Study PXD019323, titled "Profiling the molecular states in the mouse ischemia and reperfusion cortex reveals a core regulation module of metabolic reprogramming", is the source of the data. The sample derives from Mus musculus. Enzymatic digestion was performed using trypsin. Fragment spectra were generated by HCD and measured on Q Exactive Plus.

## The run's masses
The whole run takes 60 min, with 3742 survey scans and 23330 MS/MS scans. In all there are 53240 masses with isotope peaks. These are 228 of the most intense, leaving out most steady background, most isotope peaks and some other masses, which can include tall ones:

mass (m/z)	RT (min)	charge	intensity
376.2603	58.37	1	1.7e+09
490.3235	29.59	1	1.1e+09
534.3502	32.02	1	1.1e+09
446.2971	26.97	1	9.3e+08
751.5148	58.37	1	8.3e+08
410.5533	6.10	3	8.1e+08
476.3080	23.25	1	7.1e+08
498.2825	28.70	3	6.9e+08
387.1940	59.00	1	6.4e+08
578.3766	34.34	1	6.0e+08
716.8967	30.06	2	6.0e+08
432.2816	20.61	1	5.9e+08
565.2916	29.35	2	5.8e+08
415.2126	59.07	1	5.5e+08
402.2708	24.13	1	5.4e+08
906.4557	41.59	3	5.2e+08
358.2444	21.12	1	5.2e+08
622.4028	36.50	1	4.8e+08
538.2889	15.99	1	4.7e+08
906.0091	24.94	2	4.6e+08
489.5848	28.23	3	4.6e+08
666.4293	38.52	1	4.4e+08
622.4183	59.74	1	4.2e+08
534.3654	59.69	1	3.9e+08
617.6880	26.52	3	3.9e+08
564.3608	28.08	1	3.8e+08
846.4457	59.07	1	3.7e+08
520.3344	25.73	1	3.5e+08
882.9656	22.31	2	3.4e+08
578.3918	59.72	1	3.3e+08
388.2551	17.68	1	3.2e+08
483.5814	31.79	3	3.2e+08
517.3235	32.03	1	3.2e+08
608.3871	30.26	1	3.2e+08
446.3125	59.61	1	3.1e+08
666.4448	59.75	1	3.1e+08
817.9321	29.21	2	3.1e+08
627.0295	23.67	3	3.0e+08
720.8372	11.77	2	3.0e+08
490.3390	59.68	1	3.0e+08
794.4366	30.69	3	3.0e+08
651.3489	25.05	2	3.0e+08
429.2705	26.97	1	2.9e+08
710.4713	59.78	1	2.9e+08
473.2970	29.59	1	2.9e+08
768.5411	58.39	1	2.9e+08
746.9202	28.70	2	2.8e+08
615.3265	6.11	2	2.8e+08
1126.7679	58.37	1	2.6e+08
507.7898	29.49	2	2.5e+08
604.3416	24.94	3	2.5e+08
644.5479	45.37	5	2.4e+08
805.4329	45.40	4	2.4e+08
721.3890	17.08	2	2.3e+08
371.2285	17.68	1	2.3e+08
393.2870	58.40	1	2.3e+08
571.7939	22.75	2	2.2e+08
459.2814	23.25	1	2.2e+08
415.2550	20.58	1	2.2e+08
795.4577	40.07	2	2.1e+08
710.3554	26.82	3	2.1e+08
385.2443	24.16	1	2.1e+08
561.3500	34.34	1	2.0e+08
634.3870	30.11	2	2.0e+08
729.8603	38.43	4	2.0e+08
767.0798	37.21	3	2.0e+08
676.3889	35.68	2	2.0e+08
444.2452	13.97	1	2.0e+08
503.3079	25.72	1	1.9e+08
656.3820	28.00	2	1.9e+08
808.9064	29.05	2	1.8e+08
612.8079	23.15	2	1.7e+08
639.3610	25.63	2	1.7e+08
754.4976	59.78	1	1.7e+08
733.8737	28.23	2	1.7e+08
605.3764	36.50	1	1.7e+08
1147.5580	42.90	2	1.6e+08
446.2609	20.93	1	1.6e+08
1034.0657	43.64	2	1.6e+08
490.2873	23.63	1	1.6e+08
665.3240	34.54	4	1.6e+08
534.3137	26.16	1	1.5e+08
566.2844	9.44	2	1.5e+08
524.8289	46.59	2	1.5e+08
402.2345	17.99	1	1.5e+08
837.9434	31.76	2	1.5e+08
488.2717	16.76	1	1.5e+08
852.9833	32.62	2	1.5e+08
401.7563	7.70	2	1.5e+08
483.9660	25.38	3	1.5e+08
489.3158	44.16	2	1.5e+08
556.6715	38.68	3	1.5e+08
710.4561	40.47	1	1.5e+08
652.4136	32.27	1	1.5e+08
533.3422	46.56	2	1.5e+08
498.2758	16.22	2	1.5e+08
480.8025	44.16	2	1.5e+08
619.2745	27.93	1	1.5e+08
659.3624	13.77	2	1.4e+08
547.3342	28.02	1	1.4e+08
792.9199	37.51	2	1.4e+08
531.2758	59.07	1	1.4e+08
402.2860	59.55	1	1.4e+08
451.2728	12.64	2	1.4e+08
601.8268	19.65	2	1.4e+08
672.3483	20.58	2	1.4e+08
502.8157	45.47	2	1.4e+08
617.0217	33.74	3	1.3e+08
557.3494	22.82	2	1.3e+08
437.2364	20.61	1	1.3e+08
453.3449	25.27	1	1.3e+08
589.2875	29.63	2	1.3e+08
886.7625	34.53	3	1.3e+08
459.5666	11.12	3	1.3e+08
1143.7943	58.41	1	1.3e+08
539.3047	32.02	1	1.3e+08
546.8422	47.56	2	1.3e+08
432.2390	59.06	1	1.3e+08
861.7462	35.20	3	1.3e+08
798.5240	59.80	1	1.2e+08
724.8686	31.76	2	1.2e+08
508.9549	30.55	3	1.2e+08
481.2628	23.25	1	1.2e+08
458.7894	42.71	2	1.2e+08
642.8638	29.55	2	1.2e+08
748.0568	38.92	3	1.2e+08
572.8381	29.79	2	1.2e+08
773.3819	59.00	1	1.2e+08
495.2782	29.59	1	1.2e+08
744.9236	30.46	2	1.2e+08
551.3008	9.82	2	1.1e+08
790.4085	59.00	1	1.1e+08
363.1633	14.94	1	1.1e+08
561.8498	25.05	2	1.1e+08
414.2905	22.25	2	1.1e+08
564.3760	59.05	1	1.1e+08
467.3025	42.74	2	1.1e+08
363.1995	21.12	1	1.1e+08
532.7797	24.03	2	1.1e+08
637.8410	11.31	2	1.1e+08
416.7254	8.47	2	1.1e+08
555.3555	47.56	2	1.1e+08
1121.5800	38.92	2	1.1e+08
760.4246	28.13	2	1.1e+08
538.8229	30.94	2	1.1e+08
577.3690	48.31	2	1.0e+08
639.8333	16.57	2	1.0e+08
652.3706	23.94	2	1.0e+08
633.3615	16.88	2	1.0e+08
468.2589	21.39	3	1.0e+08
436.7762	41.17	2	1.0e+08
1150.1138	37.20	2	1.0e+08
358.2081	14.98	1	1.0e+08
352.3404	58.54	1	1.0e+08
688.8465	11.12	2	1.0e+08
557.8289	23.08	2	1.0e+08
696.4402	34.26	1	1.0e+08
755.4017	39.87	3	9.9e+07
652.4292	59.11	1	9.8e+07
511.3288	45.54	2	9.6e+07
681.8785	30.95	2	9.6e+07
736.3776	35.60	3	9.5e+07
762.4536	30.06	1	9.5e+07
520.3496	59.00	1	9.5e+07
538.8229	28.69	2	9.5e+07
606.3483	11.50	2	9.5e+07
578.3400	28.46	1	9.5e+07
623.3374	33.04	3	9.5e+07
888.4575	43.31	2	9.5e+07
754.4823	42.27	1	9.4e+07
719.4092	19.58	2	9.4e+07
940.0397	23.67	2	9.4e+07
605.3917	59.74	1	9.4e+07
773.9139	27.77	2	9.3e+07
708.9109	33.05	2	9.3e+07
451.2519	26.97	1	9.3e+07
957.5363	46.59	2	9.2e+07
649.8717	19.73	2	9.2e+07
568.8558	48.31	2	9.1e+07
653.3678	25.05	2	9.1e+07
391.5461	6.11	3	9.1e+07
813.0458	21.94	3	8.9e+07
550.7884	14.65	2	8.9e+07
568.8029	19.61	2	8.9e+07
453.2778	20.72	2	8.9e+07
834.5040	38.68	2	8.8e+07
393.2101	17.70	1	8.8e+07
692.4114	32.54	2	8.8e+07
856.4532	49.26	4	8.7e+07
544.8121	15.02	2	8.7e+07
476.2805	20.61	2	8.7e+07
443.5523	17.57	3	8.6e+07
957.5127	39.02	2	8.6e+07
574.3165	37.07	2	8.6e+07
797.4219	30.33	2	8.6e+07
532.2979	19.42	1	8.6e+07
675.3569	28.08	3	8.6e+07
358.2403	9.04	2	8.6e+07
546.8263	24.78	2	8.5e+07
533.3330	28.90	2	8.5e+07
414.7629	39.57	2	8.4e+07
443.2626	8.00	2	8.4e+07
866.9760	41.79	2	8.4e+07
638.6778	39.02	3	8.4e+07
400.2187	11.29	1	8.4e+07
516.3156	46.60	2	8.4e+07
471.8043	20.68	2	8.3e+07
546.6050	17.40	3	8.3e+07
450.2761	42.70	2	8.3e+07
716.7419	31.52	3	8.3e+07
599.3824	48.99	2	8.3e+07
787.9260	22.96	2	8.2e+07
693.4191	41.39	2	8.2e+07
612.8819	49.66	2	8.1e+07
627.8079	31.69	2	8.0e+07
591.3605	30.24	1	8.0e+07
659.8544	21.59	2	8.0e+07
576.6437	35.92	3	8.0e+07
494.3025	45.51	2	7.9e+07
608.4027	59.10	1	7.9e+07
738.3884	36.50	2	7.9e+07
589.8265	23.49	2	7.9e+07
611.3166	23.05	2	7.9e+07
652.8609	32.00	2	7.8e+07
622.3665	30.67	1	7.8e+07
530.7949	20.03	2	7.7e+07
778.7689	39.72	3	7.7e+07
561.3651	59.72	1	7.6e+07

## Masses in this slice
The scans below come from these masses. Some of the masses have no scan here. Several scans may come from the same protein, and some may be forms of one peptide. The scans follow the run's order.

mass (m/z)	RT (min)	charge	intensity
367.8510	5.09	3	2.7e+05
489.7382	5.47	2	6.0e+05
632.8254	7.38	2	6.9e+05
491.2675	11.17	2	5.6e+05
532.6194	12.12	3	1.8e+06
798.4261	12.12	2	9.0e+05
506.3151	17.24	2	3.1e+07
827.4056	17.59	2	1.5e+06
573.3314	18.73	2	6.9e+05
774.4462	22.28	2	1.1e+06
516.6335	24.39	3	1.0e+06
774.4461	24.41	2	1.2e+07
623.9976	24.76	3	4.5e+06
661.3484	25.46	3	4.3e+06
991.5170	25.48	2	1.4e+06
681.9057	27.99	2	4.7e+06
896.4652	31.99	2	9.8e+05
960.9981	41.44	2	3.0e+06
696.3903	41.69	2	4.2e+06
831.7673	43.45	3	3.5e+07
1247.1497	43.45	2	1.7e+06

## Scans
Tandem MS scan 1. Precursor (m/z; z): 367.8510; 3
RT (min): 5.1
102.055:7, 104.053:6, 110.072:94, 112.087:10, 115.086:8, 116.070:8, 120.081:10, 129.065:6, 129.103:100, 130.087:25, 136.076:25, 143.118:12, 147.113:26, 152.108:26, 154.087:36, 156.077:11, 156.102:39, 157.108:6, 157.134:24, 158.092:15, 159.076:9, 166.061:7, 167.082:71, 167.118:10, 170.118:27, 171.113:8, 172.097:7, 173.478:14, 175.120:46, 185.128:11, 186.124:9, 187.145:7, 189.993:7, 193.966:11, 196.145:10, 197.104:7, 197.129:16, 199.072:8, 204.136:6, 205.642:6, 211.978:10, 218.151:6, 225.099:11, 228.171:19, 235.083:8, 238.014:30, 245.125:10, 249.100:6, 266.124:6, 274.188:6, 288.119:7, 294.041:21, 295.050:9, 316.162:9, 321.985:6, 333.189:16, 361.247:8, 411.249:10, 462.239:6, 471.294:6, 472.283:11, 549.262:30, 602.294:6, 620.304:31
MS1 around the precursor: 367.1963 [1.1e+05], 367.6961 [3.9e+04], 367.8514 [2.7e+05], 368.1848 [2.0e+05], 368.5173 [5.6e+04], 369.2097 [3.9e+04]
Suggested sequence: EMTNHQK(hib)K 30%
From: Kinesin-1 heavy chain (Kif5b, Q61768), if the peptide is right
Identified fragments: a1 102.06, imm. M 104.05, imm. H 110.07, y1-H2O 129.10, y1-NH3 130.09, y1 147.11, y2 361.25, y3-H2O 471.29, y3-NH3 472.28

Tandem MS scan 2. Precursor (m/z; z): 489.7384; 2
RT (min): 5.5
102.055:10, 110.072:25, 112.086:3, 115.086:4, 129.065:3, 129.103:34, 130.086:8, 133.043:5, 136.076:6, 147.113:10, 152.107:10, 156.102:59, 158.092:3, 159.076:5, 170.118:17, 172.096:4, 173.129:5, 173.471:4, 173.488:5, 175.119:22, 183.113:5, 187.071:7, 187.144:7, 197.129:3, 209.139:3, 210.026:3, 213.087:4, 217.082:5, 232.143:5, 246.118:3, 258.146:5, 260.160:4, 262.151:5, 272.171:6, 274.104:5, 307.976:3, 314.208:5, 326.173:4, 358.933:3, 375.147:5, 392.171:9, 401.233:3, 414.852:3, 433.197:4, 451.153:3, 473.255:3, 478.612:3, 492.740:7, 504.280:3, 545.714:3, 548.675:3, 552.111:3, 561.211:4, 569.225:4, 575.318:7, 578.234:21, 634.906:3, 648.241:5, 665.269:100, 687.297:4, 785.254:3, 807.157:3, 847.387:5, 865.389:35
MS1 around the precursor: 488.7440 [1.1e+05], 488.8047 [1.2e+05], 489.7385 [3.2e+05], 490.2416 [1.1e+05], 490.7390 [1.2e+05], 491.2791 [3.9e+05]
Suggested sequence: IK(lac)SGEC(cam)GR 90%
From: Neurogranin (Nrgn, P60761)
Identified fragments: imm. E 102.06, imm. R-NH3 112.09, imm. C(cam) 133.04, y1-NH3 158.09, y1 175.12, y2 232.14, SGE internal 274.10, b2 314.21, y3-NH3 375.15, y3 392.17, b3 401.23, y7++ 433.20, y5-NH3 561.21, y5 578.23, y6-NH3 648.24, y6 665.27, y7-H2O 847.39, y7 865.39

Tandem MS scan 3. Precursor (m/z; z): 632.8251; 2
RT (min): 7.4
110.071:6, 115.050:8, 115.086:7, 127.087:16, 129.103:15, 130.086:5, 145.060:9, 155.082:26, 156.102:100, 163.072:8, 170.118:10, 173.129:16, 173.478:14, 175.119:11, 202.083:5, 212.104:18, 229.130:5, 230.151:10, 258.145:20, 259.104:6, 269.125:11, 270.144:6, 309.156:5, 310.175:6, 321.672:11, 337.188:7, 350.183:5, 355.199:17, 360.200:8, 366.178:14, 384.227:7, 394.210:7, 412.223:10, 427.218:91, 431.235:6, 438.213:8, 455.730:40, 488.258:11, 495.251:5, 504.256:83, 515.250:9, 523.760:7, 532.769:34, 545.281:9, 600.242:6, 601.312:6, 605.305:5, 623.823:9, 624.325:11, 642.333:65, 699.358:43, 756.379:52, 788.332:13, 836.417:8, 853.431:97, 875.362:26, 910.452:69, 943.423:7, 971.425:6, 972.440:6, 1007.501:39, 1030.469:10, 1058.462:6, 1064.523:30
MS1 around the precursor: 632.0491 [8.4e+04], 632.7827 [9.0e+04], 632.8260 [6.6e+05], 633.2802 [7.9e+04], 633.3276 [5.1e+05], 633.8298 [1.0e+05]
Suggested sequence: K(lac)GPGPGGPGGAGGAR 90%
From: Neurogranin (Nrgn, P60761)
Identified fragments: GG internal 115.05, GP-CO internal 127.09, GP internal 155.08, a1 173.13, y1 175.12, GPG internal 212.10, y2-NH3 229.13, a2 230.15, b2 258.15, GPGG internal 269.13, GPGP internal 309.16, y8++ 321.67, b3-H2O 337.19, y9++ 350.18, b3 355.20, y4 360.20, PGPGG internal 366.18, a4 384.23, b4-H2O 394.21, b4 412.22, y11++ 427.22, y5 431.24, y12++ 455.73, y6 488.26, y13++ 504.26, y14++ 532.77, y7 545.28, b7-H2O 605.31, precursor-H2O++ 623.82, precursor-H2O++ isotope 624.33, y8 642.33, y9 699.36, y10 756.38, y11 853.43, y12 910.45, y13 1007.50, y14 1064.52

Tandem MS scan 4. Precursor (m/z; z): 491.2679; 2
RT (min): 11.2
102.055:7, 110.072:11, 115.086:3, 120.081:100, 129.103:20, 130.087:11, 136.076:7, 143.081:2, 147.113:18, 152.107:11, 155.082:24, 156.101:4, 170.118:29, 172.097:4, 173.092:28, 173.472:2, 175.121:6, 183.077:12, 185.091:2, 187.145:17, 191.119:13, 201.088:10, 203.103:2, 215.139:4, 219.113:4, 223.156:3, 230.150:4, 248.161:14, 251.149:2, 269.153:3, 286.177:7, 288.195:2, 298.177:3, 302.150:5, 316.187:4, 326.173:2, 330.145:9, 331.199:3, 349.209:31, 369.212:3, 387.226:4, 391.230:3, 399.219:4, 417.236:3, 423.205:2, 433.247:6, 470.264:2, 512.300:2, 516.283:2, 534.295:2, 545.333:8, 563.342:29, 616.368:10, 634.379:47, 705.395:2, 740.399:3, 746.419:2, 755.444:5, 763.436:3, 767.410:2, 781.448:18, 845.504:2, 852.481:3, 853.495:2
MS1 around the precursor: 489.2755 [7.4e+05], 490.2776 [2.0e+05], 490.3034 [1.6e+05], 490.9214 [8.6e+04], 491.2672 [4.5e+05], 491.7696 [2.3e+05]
Suggested sequence: EAFAK(hib)TTK 90%
From: Aspartoacylase (Aspa, Q8R3P0)
Identified fragments: a1 102.06, imm. F 120.08, y1-H2O 129.10, y1-NH3 130.09, y1 147.11, a2 173.09, b2-H2O 183.08, TT-H2O internal 185.09, AF-CO internal 191.12, b2 201.09, TT internal 203.10, AF internal 219.11, y2-H2O 230.15, y2 248.16, AK(hib) internal 286.18, K(hib)T-CO internal 288.20, K(hib)T-H2O internal 298.18, K(hib)T internal 316.19, b3-H2O 330.15, y3-H2O 331.20, y3 349.21, AK(hib)T-H2O internal 369.21, AK(hib)T internal 387.23, y6++ 391.23, K(hib)TT internal 417.24, FAK(hib) internal 433.25, FAK(hib)T internal 534.30, y4-H2O 545.33, y4 563.34, y5-H2O 616.37, y5 634.38, y6-H2O 763.44, y6 781.45, y7 852.48

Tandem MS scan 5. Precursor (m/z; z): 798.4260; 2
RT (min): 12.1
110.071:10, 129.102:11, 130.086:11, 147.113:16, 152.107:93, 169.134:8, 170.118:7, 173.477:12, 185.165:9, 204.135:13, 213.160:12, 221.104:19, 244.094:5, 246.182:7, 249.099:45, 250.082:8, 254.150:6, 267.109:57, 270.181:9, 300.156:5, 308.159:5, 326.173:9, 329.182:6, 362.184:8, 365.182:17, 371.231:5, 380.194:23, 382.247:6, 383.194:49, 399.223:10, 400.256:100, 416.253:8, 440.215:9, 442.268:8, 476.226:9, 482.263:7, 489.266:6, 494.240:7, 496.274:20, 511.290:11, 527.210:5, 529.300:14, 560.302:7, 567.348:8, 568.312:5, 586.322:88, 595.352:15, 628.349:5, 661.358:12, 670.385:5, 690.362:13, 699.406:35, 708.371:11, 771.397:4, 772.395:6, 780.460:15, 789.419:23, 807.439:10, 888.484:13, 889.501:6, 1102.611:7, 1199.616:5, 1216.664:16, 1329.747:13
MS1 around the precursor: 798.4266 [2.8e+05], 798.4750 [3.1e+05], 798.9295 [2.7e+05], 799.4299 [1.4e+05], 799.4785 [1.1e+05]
Suggested sequence: EHLNK(hib)VQTANEVK 90%
From: Kinesin-1 heavy chain (Kif5b, Q61768)
Identified fragments: imm. H 110.07, y1-H2O 129.10, y1-NH3 130.09, y1 147.11, y2 246.18, b2-H2O 249.10, b2 267.11, VQT internal 329.18, b3-H2O 362.18, b3 380.19, LNK(hib) internal 442.27, b4-H2O 476.23, y4 489.27, b4 494.24, y5 560.30, y6 661.36, b5-H2O 690.36, b5 708.37, y7-H2O 771.40, y7-NH3 772.40, y7 789.42, b6 807.44, y8 888.48, y9 1102.61, y10-NH3 1199.62, y10 1216.66, y11 1329.75

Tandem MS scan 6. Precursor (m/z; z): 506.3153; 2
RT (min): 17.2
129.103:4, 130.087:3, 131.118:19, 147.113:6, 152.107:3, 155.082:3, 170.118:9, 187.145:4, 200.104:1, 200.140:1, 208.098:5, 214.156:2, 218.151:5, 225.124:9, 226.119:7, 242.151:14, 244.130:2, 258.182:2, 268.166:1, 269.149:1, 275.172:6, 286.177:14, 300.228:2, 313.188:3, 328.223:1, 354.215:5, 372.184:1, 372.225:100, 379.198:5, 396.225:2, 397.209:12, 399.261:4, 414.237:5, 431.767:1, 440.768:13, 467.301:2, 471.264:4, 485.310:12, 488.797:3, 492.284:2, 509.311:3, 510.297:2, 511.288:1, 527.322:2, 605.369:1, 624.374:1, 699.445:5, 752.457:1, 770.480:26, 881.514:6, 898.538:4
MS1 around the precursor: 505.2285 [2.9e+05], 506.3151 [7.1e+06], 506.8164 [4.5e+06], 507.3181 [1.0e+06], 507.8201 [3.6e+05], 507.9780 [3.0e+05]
Suggested sequence: IQAK(hib)IPGAK 90%
From: Reticulon-1 (Rtn1, Q8K0T0)
Identified fragments: y1-H2O 129.10, y1-NH3 130.09, y1 147.11, PG internal 155.08, QA internal 200.10, y2-H2O 200.14, a2 214.16, y2 218.15, b2-NH3 225.12, PGA internal 226.12, b2 242.15, AK(hib)-CO internal 258.18, IPG internal 268.17, y3 275.17, AK(hib) internal 286.18, K(hib)I-CO internal 300.23, b3 313.19, K(hib)I internal 328.22, y4-H2O 354.22, y4 372.23, AK(hib)I internal 399.26, QAK(hib) internal 414.24, y5 485.31, b4-H2O 509.31, b4-NH3 510.30, b4 527.32, y6 699.45, y7 770.48, y8-NH3 881.51, y8 898.54

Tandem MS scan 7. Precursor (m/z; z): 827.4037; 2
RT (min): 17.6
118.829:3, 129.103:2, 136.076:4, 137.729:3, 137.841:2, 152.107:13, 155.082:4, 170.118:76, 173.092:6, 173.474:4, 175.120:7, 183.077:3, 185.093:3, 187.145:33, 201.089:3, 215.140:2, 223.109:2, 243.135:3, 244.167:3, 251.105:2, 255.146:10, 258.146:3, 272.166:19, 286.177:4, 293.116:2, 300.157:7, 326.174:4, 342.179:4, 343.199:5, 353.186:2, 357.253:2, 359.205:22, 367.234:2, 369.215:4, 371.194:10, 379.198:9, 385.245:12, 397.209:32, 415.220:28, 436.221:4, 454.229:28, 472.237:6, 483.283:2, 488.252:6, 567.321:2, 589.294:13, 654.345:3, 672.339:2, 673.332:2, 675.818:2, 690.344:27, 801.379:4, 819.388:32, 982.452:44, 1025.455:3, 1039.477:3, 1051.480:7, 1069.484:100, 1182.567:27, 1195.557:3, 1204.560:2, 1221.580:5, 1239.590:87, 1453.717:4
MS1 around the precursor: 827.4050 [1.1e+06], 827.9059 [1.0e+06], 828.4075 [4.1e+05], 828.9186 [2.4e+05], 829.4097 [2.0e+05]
Suggested sequence: EAK(hib)GLSYETTESPR 90%
From: Reticulon-1 (Rtn1, Q8K0T0)
Identified fragments: imm. Y 136.08, a2 173.09, y1 175.12, b2-H2O 183.08, SP internal 185.09, b2 201.09, SY-CO internal 223.11, SY internal 251.11, y2-NH3 255.15, GLS internal 258.15, AK(hib) internal 286.18, YE internal 293.12, y3-NH3 342.18, AK(hib)G internal 343.20, y3 359.21, K(hib)GL internal 385.25, b3-H2O 397.21, b3 415.22, b4-H2O 454.23, y4 488.25, b5-H2O 567.32, y5 589.29, b6-H2O 654.35, y6-H2O 672.34, y6 690.34, y7-H2O 801.38, y7 819.39, y8 982.45, y9-H2O 1051.48, y9 1069.48, y10 1182.57, y11-H2O 1221.58, y11 1239.59, y12 1453.72

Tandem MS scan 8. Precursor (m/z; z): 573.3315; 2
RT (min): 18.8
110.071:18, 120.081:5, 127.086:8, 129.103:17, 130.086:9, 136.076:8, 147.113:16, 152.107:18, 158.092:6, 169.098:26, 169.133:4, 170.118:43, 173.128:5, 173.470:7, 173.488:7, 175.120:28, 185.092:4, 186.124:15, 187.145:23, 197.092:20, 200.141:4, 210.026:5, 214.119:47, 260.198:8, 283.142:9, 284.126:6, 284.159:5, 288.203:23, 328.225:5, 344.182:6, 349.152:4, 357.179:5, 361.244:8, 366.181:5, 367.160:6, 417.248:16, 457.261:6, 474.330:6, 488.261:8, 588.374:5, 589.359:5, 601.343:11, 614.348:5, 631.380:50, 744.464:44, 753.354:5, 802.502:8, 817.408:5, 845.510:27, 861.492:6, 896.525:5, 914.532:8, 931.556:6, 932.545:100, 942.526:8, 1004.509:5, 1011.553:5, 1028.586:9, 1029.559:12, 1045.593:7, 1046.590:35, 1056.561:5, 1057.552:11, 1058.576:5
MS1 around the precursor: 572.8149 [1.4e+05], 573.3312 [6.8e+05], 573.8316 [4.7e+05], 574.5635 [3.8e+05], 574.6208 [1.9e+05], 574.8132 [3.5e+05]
Suggested sequence: VNSTLK(hib)ELR 45% / VNSTIK(hib)ELR 45%
The I/L forms fit the peaks equally well.
From: Reticulon-1 (Rtn1, Q8K0T0) (or a close relative)
Identified fragments, assuming the first: y1-NH3 158.09, y1 175.12, a2 186.12, b2-NH3 197.09, b2 214.12, b3-H2O 283.14, b3-NH3 284.13, y2 288.20, LK(hib) internal 328.23, K(hib)E internal 344.18, y3 417.25, y4-NH3 614.35, y4 631.38, y5 744.46, y6 845.51, y7-H2O 914.53, y7 932.55, y8-H2O 1028.59, y8-NH3 1029.56, y8 1046.59

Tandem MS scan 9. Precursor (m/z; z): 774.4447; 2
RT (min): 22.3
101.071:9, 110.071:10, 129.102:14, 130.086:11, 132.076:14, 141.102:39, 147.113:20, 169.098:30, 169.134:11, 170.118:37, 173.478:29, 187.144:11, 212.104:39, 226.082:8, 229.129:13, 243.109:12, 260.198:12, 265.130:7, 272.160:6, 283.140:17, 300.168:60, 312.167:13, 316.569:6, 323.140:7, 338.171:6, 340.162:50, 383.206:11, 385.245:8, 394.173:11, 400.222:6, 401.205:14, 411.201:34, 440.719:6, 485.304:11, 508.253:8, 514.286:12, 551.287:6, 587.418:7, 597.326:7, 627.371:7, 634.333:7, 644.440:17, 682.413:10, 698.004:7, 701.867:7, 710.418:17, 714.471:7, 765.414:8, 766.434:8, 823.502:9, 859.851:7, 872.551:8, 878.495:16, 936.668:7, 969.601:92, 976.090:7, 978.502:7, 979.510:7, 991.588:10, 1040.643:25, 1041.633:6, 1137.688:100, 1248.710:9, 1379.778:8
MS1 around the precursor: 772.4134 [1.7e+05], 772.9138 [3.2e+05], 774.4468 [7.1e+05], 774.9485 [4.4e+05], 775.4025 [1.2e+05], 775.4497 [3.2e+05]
Suggested sequence: APNQPAPVEGK(hib)LIK 90%
From: Reticulon-1 (Rtn1, Q8K0T0)
Identified fragments: imm. Q 101.07, y1-H2O 129.10, y1-NH3 130.09, a2 141.10, y1 147.11, b2 169.10, PN internal 212.10, NQ internal 243.11, y2 260.20, b3-H2O 265.13, GK(hib) internal 272.16, b3 283.14, PNQ internal 340.16, a4 383.21, GK(hib)L internal 385.25, b4-NH3 394.17, EGK(hib) internal 401.21, b4 411.20, y8++ 485.30, b5 508.25, EGK(hib)L internal 514.29, PAPVEG internal 551.29, y4 587.42, PVEGK(hib) internal 597.33, y5 644.44, y7 872.55, y8 969.60, y9 1040.64, y10 1137.69, y11-NH3 1248.71, y12 1379.78

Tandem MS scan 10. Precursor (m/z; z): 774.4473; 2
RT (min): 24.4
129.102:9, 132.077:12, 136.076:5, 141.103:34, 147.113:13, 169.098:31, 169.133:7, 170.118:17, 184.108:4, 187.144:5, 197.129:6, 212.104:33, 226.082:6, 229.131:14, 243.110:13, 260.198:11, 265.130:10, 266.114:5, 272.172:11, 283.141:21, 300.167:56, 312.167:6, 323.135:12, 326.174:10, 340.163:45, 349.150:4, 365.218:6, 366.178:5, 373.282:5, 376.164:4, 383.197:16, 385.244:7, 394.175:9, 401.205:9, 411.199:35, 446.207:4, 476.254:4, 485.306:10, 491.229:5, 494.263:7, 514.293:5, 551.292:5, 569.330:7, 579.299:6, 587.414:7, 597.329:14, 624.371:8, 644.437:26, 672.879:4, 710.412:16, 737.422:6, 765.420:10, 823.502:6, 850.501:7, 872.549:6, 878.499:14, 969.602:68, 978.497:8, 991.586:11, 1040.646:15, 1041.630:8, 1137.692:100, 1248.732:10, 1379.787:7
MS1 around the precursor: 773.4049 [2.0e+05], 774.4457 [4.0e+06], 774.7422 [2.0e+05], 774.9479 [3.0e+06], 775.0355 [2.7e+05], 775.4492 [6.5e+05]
The same precursor as scan 9, but 2 min later. Recurring here: scan 9's y4, y5, y7, y8, y8++, y9, y10 and y12.
Suggested sequence: APNQPAPVEGK(hib)LIK 90%
From: Reticulon-1 (Rtn1, Q8K0T0)
Identified fragments: y1-H2O 129.10, a2 141.10, y1 147.11, b2 169.10, PV-CO internal 169.13, PN-CO internal 184.11, PV internal 197.13, PN internal 212.10, NQ internal 243.11, y2 260.20, b3-H2O 265.13, b3-NH3 266.11, b3 283.14, PVE internal 326.17, PNQ internal 340.16, PAPV internal 365.22, y3 373.28, PVEG internal 383.20, GK(hib)L internal 385.24, b4-NH3 394.18, EGK(hib) internal 401.21, b4 411.20, y8++ 485.31, b5-NH3 491.23, PAPVE internal 494.26, EGK(hib)L internal 514.29, y4 587.41, PVEGK(hib) internal 597.33, y11-H2O++ 624.37, y5 644.44, PVEGK(hib)L internal 710.41, y7 872.55, y8 969.60, y9 1040.65, y10 1137.69, y11-NH3 1248.73, y12 1379.79

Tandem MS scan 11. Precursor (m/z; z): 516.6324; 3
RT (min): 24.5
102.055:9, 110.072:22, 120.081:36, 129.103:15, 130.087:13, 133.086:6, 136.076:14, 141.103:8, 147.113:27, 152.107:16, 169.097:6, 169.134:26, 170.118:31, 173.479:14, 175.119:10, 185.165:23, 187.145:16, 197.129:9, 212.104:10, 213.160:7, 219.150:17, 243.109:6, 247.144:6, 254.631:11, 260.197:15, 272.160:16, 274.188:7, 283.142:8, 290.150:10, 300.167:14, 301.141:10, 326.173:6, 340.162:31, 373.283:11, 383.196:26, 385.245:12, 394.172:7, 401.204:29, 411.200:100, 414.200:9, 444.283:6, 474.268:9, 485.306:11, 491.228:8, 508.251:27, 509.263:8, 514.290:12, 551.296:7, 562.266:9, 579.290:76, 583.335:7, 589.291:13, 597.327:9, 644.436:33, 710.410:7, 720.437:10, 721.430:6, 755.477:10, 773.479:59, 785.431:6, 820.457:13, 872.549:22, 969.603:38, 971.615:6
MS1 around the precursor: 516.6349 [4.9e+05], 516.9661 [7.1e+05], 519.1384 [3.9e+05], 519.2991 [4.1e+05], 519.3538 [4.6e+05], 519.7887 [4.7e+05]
Same neutral mass as scan 9, in a different charge state, but 2 min later. Recurring here: that scan's b4, b5, y1, y2, y5, y7, y8 and y8++.
Suggested sequence: APNQPAPVEGK(hib)LIK 90%
From: Reticulon-1 (Rtn1, Q8K0T0)
Identified fragments: imm. E 102.06, y1-H2O 129.10, y1-NH3 130.09, a2 141.10, y1 147.11, b2 169.10, PV-CO internal 169.13, y3++ 187.15, PV internal 197.13, PN internal 212.10, NQ internal 243.11, y2 260.20, GK(hib) internal 272.16, b3 283.14, PVE internal 326.17, PNQ internal 340.16, y3 373.28, PVEG internal 383.20, GK(hib)L internal 385.25, b4-NH3 394.17, EGK(hib) internal 401.20, b4 411.20, y8++ 485.31, b5-NH3 491.23, b5 508.25, EGK(hib)L internal 514.29, a6 551.30, b6-NH3 562.27, b6 579.29, PVEGK(hib) internal 597.33, y5 644.44, PVEGK(hib)L internal 710.41, y6 773.48, y7 872.55, y8 969.60

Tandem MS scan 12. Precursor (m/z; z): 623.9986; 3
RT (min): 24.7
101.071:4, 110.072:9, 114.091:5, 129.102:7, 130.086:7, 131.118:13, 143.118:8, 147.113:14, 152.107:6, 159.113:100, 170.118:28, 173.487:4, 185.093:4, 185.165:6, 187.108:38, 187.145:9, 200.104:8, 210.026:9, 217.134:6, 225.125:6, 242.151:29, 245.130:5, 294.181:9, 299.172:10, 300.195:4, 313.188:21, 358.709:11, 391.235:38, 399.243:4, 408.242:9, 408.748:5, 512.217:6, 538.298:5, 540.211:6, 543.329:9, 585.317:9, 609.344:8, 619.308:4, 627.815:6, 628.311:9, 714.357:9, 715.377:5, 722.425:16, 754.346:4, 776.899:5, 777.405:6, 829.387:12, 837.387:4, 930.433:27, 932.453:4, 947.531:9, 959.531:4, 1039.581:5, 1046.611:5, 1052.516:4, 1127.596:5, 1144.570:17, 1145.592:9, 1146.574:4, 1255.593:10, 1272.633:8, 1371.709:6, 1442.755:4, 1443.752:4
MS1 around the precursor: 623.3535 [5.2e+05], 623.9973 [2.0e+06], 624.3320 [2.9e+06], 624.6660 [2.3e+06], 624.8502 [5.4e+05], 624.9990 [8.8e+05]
Suggested sequence: SVLQAVQK(hib)TDEGHPFK 90%
From: Reticulon-1 (Rtn1, Q8K0T0)
Identified fragments: imm. Q 101.07, imm. H 110.07, y1-H2O 129.10, y1-NH3 130.09, y1 147.11, a2 159.11, b2 187.11, QA internal 200.10, PF-CO internal 217.13, LQ internal 242.15, PF internal 245.13, y2 294.18, QAV internal 299.17, b3 300.20, LQA internal 313.19, y3 391.24, y5 585.32, y10-H2O++ 627.82, y10-NH3++ 628.31, y6 714.36, y13-H2O++ 776.90, y13-H2O++ isotope 777.41, y7 829.39, y8 930.43, y9 1144.57, y10-NH3 1255.59, y10 1272.63, y11 1371.71

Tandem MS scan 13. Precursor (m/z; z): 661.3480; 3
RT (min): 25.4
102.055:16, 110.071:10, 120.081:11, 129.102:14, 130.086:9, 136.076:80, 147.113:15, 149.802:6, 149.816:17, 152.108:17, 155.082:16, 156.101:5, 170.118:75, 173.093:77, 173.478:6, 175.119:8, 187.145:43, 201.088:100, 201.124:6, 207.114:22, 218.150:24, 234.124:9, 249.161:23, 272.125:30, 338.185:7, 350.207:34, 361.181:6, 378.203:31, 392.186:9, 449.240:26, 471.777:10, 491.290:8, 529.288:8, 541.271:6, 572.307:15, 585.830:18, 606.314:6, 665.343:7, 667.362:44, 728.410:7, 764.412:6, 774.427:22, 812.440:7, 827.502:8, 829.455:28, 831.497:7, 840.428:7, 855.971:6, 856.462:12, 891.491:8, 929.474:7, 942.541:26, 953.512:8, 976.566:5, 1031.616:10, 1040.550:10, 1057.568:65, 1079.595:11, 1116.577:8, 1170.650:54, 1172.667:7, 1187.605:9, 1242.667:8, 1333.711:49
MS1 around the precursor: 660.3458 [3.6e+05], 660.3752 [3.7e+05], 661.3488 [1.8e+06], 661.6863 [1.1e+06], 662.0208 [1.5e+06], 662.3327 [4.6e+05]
Suggested sequence: AEAYK(hib)YIDITRPQEAK 90%
From: Reticulon-1 (Rtn1, Q8K0T0)
Identified fragments: imm. E 102.06, y1-H2O 129.10, y1-NH3 130.09, imm. Y 136.08, y1 147.11, a2 173.09, b2 201.09, y2-NH3 201.12, y2 218.15, b3 272.13, YK(hib)-CO internal 350.21, YK(hib) internal 378.20, YID internal 392.19, AYK(hib) internal 449.24, y8++ 471.78, K(hib)YI internal 491.29, y9++ 529.29, YK(hib)Y internal 541.27, y5 572.31, y10++ 585.83, K(hib)YID internal 606.31, y11++ 667.36, y6 728.41, y12++ 774.43, y7 829.46, y8 942.54, y9-NH3 1040.55, y9 1057.57, y10 1170.65, y11 1333.71

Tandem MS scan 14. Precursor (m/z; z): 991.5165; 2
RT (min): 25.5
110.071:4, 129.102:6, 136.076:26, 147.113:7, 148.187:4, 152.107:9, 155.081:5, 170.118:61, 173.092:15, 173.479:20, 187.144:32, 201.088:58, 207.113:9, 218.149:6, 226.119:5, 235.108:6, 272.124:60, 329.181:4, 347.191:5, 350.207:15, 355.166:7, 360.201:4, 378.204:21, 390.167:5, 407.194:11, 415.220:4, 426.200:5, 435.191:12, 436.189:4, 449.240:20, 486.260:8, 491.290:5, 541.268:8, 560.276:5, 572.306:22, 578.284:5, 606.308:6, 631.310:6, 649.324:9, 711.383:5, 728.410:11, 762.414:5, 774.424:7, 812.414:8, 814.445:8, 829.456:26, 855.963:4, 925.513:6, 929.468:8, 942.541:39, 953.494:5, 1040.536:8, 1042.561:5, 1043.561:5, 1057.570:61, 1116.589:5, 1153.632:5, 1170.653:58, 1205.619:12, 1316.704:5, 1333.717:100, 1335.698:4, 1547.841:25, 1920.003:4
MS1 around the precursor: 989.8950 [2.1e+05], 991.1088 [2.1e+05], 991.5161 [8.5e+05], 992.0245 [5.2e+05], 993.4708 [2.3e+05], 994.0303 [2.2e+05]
Same neutral mass as scan 13, in a different charge state and at about the same time. Shared peaks include scan 13's y5, y6, y7, y8, y9, y10, y11 and y12++.
Suggested sequence: AEAYK(hib)YIDITRPQEAK 90%
From: Reticulon-1 (Rtn1, Q8K0T0)
Identified fragments: y1-H2O 129.10, imm. Y 136.08, y1 147.11, a2 173.09, b2 201.09, AY-CO internal 207.11, y2 218.15, PQ internal 226.12, AY internal 235.11, b3 272.12, y3-H2O 329.18, y3 347.19, YK(hib)-CO internal 350.21, PQE internal 355.17, YK(hib) internal 378.20, a4 407.19, PQEA internal 426.20, b4 435.19, AYK(hib) internal 449.24, K(hib)YI internal 491.29, YK(hib)Y internal 541.27, y5 572.31, EAYK(hib) internal 578.28, b5-H2O 631.31, b5 649.32, y6-NH3 711.38, y6 728.41, y12++ 774.42, y7-NH3 812.41, y7 829.46, y13++ 855.96, y8-NH3 925.51, y8 942.54, y9-NH3 1040.54, y9 1057.57, y10-NH3 1153.63, y10 1170.65, y11-NH3 1316.70, y11 1333.72, y12 1547.84

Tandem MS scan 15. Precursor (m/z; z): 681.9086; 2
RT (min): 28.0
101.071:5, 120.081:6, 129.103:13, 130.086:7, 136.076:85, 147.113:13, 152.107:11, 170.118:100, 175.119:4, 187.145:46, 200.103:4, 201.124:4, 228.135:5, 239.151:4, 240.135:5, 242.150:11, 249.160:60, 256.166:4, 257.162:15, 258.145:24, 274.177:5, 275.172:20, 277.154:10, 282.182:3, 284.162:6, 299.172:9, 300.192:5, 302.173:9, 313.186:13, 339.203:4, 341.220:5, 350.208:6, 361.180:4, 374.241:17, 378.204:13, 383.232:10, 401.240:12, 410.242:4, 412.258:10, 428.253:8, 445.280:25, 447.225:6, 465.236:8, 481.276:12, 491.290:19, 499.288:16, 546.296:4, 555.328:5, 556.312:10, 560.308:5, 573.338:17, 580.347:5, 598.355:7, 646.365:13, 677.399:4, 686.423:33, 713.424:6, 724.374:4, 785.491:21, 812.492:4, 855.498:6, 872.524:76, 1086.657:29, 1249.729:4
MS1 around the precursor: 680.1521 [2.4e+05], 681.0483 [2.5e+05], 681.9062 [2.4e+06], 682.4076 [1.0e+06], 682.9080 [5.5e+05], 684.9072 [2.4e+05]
Suggested sequence: IYK(hib)SVLQAVQK 90%
From: Reticulon-1 (Rtn1, Q8K0T0)
Identified fragments: imm. Q 101.07, y1-H2O 129.10, y1-NH3 130.09, imm. Y 136.08, y1 147.11, QA internal 200.10, VQ internal 228.14, LQ internal 242.15, a2 249.16, y2-H2O 257.16, y2-NH3 258.15, K(hib)S-CO internal 274.18, y2 275.17, b2 277.15, SVL-H2O internal 282.18, K(hib)S-H2O internal 284.16, QAV internal 299.17, SVL internal 300.19, K(hib)S internal 302.17, LQA internal 313.19, b5++ 339.20, VLQ internal 341.22, YK(hib)-CO internal 350.21, y3 374.24, YK(hib) internal 378.20, K(hib)SV-H2O internal 383.23, K(hib)SV internal 401.24, VLQA internal 412.26, y4-NH3 428.25, y4 445.28, YK(hib)S-H2O internal 447.23, YK(hib)S internal 465.24, b3 491.29, y5-NH3 556.31, b4-H2O 560.31, y5 573.34, b5 677.40, y6 686.42, y7 785.49, y8-NH3 855.50, y8 872.52, y9 1086.66, y10 1249.73

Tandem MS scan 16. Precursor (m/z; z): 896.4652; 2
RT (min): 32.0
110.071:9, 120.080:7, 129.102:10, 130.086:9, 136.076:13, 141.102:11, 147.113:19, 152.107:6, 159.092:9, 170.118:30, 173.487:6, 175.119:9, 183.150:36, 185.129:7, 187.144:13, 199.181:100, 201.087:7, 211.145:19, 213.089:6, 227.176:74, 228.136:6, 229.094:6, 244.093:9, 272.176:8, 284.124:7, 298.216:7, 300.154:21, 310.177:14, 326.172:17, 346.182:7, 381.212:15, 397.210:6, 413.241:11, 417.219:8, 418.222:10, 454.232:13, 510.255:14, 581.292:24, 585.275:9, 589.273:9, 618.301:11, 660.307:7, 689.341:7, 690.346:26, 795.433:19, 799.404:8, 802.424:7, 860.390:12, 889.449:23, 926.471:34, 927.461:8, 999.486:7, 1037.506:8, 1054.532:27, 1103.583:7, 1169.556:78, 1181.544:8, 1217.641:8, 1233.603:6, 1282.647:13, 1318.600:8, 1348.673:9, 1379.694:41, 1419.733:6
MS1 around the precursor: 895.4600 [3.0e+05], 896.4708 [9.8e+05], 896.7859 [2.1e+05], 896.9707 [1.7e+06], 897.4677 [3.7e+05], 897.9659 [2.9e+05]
Suggested sequence: ILADPLDQMK(hib)AEAYK 90%
From: Reticulon-1 (Rtn1, Q8K0T0)
Identified fragments: y1-H2O 129.10, y1-NH3 130.09, imm. Y 136.08, y1 147.11, PL-CO internal 183.15, LA internal 185.13, a2 199.18, AE internal 201.09, PL internal 211.15, DP internal 213.09, b2 227.18, DQ internal 244.09, ADP internal 284.12, b3 298.22, LAD internal 300.15, y2 310.18, DPL internal 326.17, MK(hib) internal 346.18, y3 381.21, LADP internal 397.21, b4 413.24, MK(hib)A internal 417.22, PLDQ internal 454.23, y4 510.26, y5 581.29, y9++ 585.28, y11++ 690.35, y6 795.43, PLDQMK(hib) internal 799.40, y7 926.47, y8-NH3 1037.51, y8 1054.53, y9 1169.56, b11 1282.65, y11 1379.69

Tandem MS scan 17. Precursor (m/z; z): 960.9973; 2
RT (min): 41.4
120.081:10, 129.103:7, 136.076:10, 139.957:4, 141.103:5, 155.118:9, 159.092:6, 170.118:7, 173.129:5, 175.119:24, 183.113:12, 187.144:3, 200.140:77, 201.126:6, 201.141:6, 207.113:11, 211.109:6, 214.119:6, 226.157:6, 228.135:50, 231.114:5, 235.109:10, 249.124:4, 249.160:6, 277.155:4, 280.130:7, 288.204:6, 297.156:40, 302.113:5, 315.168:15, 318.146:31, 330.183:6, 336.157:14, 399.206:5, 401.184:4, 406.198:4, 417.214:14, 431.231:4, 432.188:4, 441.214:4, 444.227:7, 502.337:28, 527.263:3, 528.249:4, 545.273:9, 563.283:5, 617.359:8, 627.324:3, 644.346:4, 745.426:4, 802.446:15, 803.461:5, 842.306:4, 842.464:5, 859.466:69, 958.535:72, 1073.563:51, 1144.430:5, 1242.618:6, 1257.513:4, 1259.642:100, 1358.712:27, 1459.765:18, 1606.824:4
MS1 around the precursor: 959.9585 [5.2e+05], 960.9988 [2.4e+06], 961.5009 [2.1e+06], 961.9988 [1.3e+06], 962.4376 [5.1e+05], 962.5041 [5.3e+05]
Suggested sequence: NISFTVWDVGGQDK(hib)IR 90%
From: ADP-ribosylation factor 1 (Arf1, P84078) (or a close relative)
Identified fragments: imm. F 120.08, imm. W 159.09, IS-CO internal 173.13, y1 175.12, IS-H2O internal 183.11, a2 200.14, IS internal 201.13, a2 isotope 201.14, SF-CO internal 207.11, b2-NH3 211.11, VGG internal 214.12, b2 228.14, FT-H2O internal 231.11, SF internal 235.11, FT internal 249.12, y2 288.20, b3-H2O 297.16, WD internal 302.11, b3 315.17, SFT-H2O internal 318.15, SFT internal 336.16, VWD internal 401.18, b4-H2O 444.23, y3 502.34, b5-H2O 545.27, b5 563.28, y4 617.36, b6-H2O 644.35, y5 745.43, y6 802.45, y7 859.47, y8 958.54, y9 1073.56, y10-NH3 1242.62, y10 1259.64, y11 1358.71, y12 1459.77, y13 1606.82

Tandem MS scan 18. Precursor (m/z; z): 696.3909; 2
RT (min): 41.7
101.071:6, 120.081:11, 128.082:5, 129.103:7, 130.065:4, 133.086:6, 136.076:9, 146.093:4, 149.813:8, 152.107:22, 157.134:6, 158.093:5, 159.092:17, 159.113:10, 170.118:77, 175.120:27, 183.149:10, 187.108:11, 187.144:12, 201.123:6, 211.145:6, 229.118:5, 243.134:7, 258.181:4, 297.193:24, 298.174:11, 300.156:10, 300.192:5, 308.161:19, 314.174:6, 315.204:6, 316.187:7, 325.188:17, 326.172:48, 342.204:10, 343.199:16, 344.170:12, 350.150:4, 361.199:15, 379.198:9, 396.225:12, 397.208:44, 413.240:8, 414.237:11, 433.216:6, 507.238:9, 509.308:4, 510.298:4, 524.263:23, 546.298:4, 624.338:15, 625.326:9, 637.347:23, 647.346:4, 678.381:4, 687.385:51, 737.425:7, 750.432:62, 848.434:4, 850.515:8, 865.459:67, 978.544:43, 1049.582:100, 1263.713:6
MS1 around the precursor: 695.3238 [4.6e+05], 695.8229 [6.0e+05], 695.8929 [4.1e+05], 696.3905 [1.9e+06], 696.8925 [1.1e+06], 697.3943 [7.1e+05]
Suggested sequence: QK(hib)AIDLLYWR 90%
From: Reticulon-1 (Rtn1, Q8K0T0)
Identified fragments: a1 101.07, imm. Y 136.08, y1-NH3 158.09, imm. W 159.09, y1 175.12, ID-CO internal 201.12, ID internal 229.12, AID internal 300.16, a2 315.20, b2-H2O 325.19, b2-NH3 326.17, IDL internal 342.20, b2 343.20, y2-NH3 344.17, YW internal 350.15, y2 361.20, b3-H2O 396.23, b3-NH3 397.21, AIDL internal 413.24, b3 414.24, y3-NH3 507.24, b4-H2O 509.31, b4-NH3 510.30, y3 524.26, b5-H2O 624.34, b5-NH3 625.33, y4 637.35, precursor-H2O++ 687.39, b6-H2O 737.43, y5 750.43, y6-NH3 848.43, y6 865.46, y7 978.54, y8 1049.58, y9 1263.71

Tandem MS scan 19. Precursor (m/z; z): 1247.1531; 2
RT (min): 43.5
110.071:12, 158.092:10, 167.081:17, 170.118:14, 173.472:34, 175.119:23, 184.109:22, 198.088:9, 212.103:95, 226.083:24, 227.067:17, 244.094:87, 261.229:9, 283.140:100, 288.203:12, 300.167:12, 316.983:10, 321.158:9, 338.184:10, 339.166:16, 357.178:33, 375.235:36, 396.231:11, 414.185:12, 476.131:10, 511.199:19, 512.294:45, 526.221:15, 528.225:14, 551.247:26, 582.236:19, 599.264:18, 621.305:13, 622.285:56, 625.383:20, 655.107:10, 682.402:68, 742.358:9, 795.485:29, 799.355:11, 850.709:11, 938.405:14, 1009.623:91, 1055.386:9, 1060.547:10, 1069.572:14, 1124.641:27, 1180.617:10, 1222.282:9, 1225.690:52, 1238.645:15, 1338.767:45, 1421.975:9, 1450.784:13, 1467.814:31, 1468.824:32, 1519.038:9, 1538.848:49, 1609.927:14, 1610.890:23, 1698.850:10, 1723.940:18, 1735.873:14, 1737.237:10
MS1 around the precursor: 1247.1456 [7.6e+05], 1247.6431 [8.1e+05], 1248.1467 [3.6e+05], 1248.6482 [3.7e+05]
Suggested sequence: QDLPNAMNAAEITDK(hib)LGLHSLR 90%
From: ADP-ribosylation factor 1 (Arf1, P84078) (or a close relative)
Identified fragments: imm. H 110.07, y1-NH3 158.09, y1 175.12, PN-CO internal 184.11, PN internal 212.10, b2-H2O 226.08, b2-NH3 227.07, b2 244.09, PNA internal 283.14, y2 288.20, LHS internal 338.18, b3-H2O 339.17, b3 357.18, y3 375.24, y4 512.29, PNAMN internal 528.23, b5-NH3 551.25, PNAMNA internal 599.26, b6-H2O 621.31, b6-NH3 622.29, y5 625.38, y6 682.40, y7 795.49, b9-NH3 938.41, y8 1009.62, y19-NH3++ 1060.55, y9 1124.64, y10 1225.69, precursor-NH3++ 1238.65, y11 1338.77, y12-NH3 1450.78, y12 1467.81, y12 isotope 1468.82, y13 1538.85, y15 1723.94

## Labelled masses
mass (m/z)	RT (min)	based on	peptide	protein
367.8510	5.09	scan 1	EMTNHQK(hib)K (only a guess)	Kif5b, if the peptide is right
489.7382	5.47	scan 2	IK(lac)SGEC(cam)GR	Nrgn
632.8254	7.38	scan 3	K(lac)GPGPGGPGGAGGAR	Nrgn
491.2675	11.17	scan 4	EAFAK(hib)TTK	Aspa
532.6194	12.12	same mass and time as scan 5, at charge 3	EHLNK(hib)VQTANEVK	Kif5b
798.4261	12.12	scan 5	EHLNK(hib)VQTANEVK	Kif5b
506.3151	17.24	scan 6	IQAK(hib)IPGAK	Rtn1
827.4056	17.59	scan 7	EAK(hib)GLSYETTESPR	Rtn1
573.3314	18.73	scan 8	VNSTLK(hib)ELR (I or L uncertain)	Rtn1 (or a close relative)
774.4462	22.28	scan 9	APNQPAPVEGK(hib)LIK	Rtn1
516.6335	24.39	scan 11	APNQPAPVEGK(hib)LIK	Rtn1
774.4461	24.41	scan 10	APNQPAPVEGK(hib)LIK	Rtn1
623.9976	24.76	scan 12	SVLQAVQK(hib)TDEGHPFK	Rtn1
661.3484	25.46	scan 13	AEAYK(hib)YIDITRPQEAK	Rtn1
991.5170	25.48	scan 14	AEAYK(hib)YIDITRPQEAK	Rtn1
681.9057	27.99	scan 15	IYK(hib)SVLQAVQK	Rtn1
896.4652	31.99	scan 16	ILADPLDQMK(hib)AEAYK	Rtn1
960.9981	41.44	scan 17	NISFTVWDVGGQDK(hib)IR	Arf1 (or a close relative)
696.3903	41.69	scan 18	QK(hib)AIDLLYWR	Rtn1
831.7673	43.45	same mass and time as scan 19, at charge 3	QDLPNAMNAAEITDK(hib)LGLHSLR	Arf1 (or a close relative)
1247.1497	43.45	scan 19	QDLPNAMNAAEITDK(hib)LGLHSLR	Arf1 (or a close relative)

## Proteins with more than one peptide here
- Scans 2 and 3: 2 peptides of Neurogranin (Nrgn, P60761). These scans cover residues 46-68 of its 78 residues.
- Scans 6, 7, 8, 9, 10, 11, 12, 13, 14, 15, 16 and 18: 9 peptides of Reticulon-1 (Rtn1, Q8K0T0). These scans cover residues 181-206, 238-251, 362-375, 591-600, 644-662, 687-695 and 768-776 of its 780 residues. 1 of the peptides could also come from a close relative.
- Scans 17 and 19: 2 peptides of ADP-ribosylation factor 1 (Arf1, P84078). These scans cover residues 60-75 and 128-149 of its 181 residues. Each could also come from a close relative.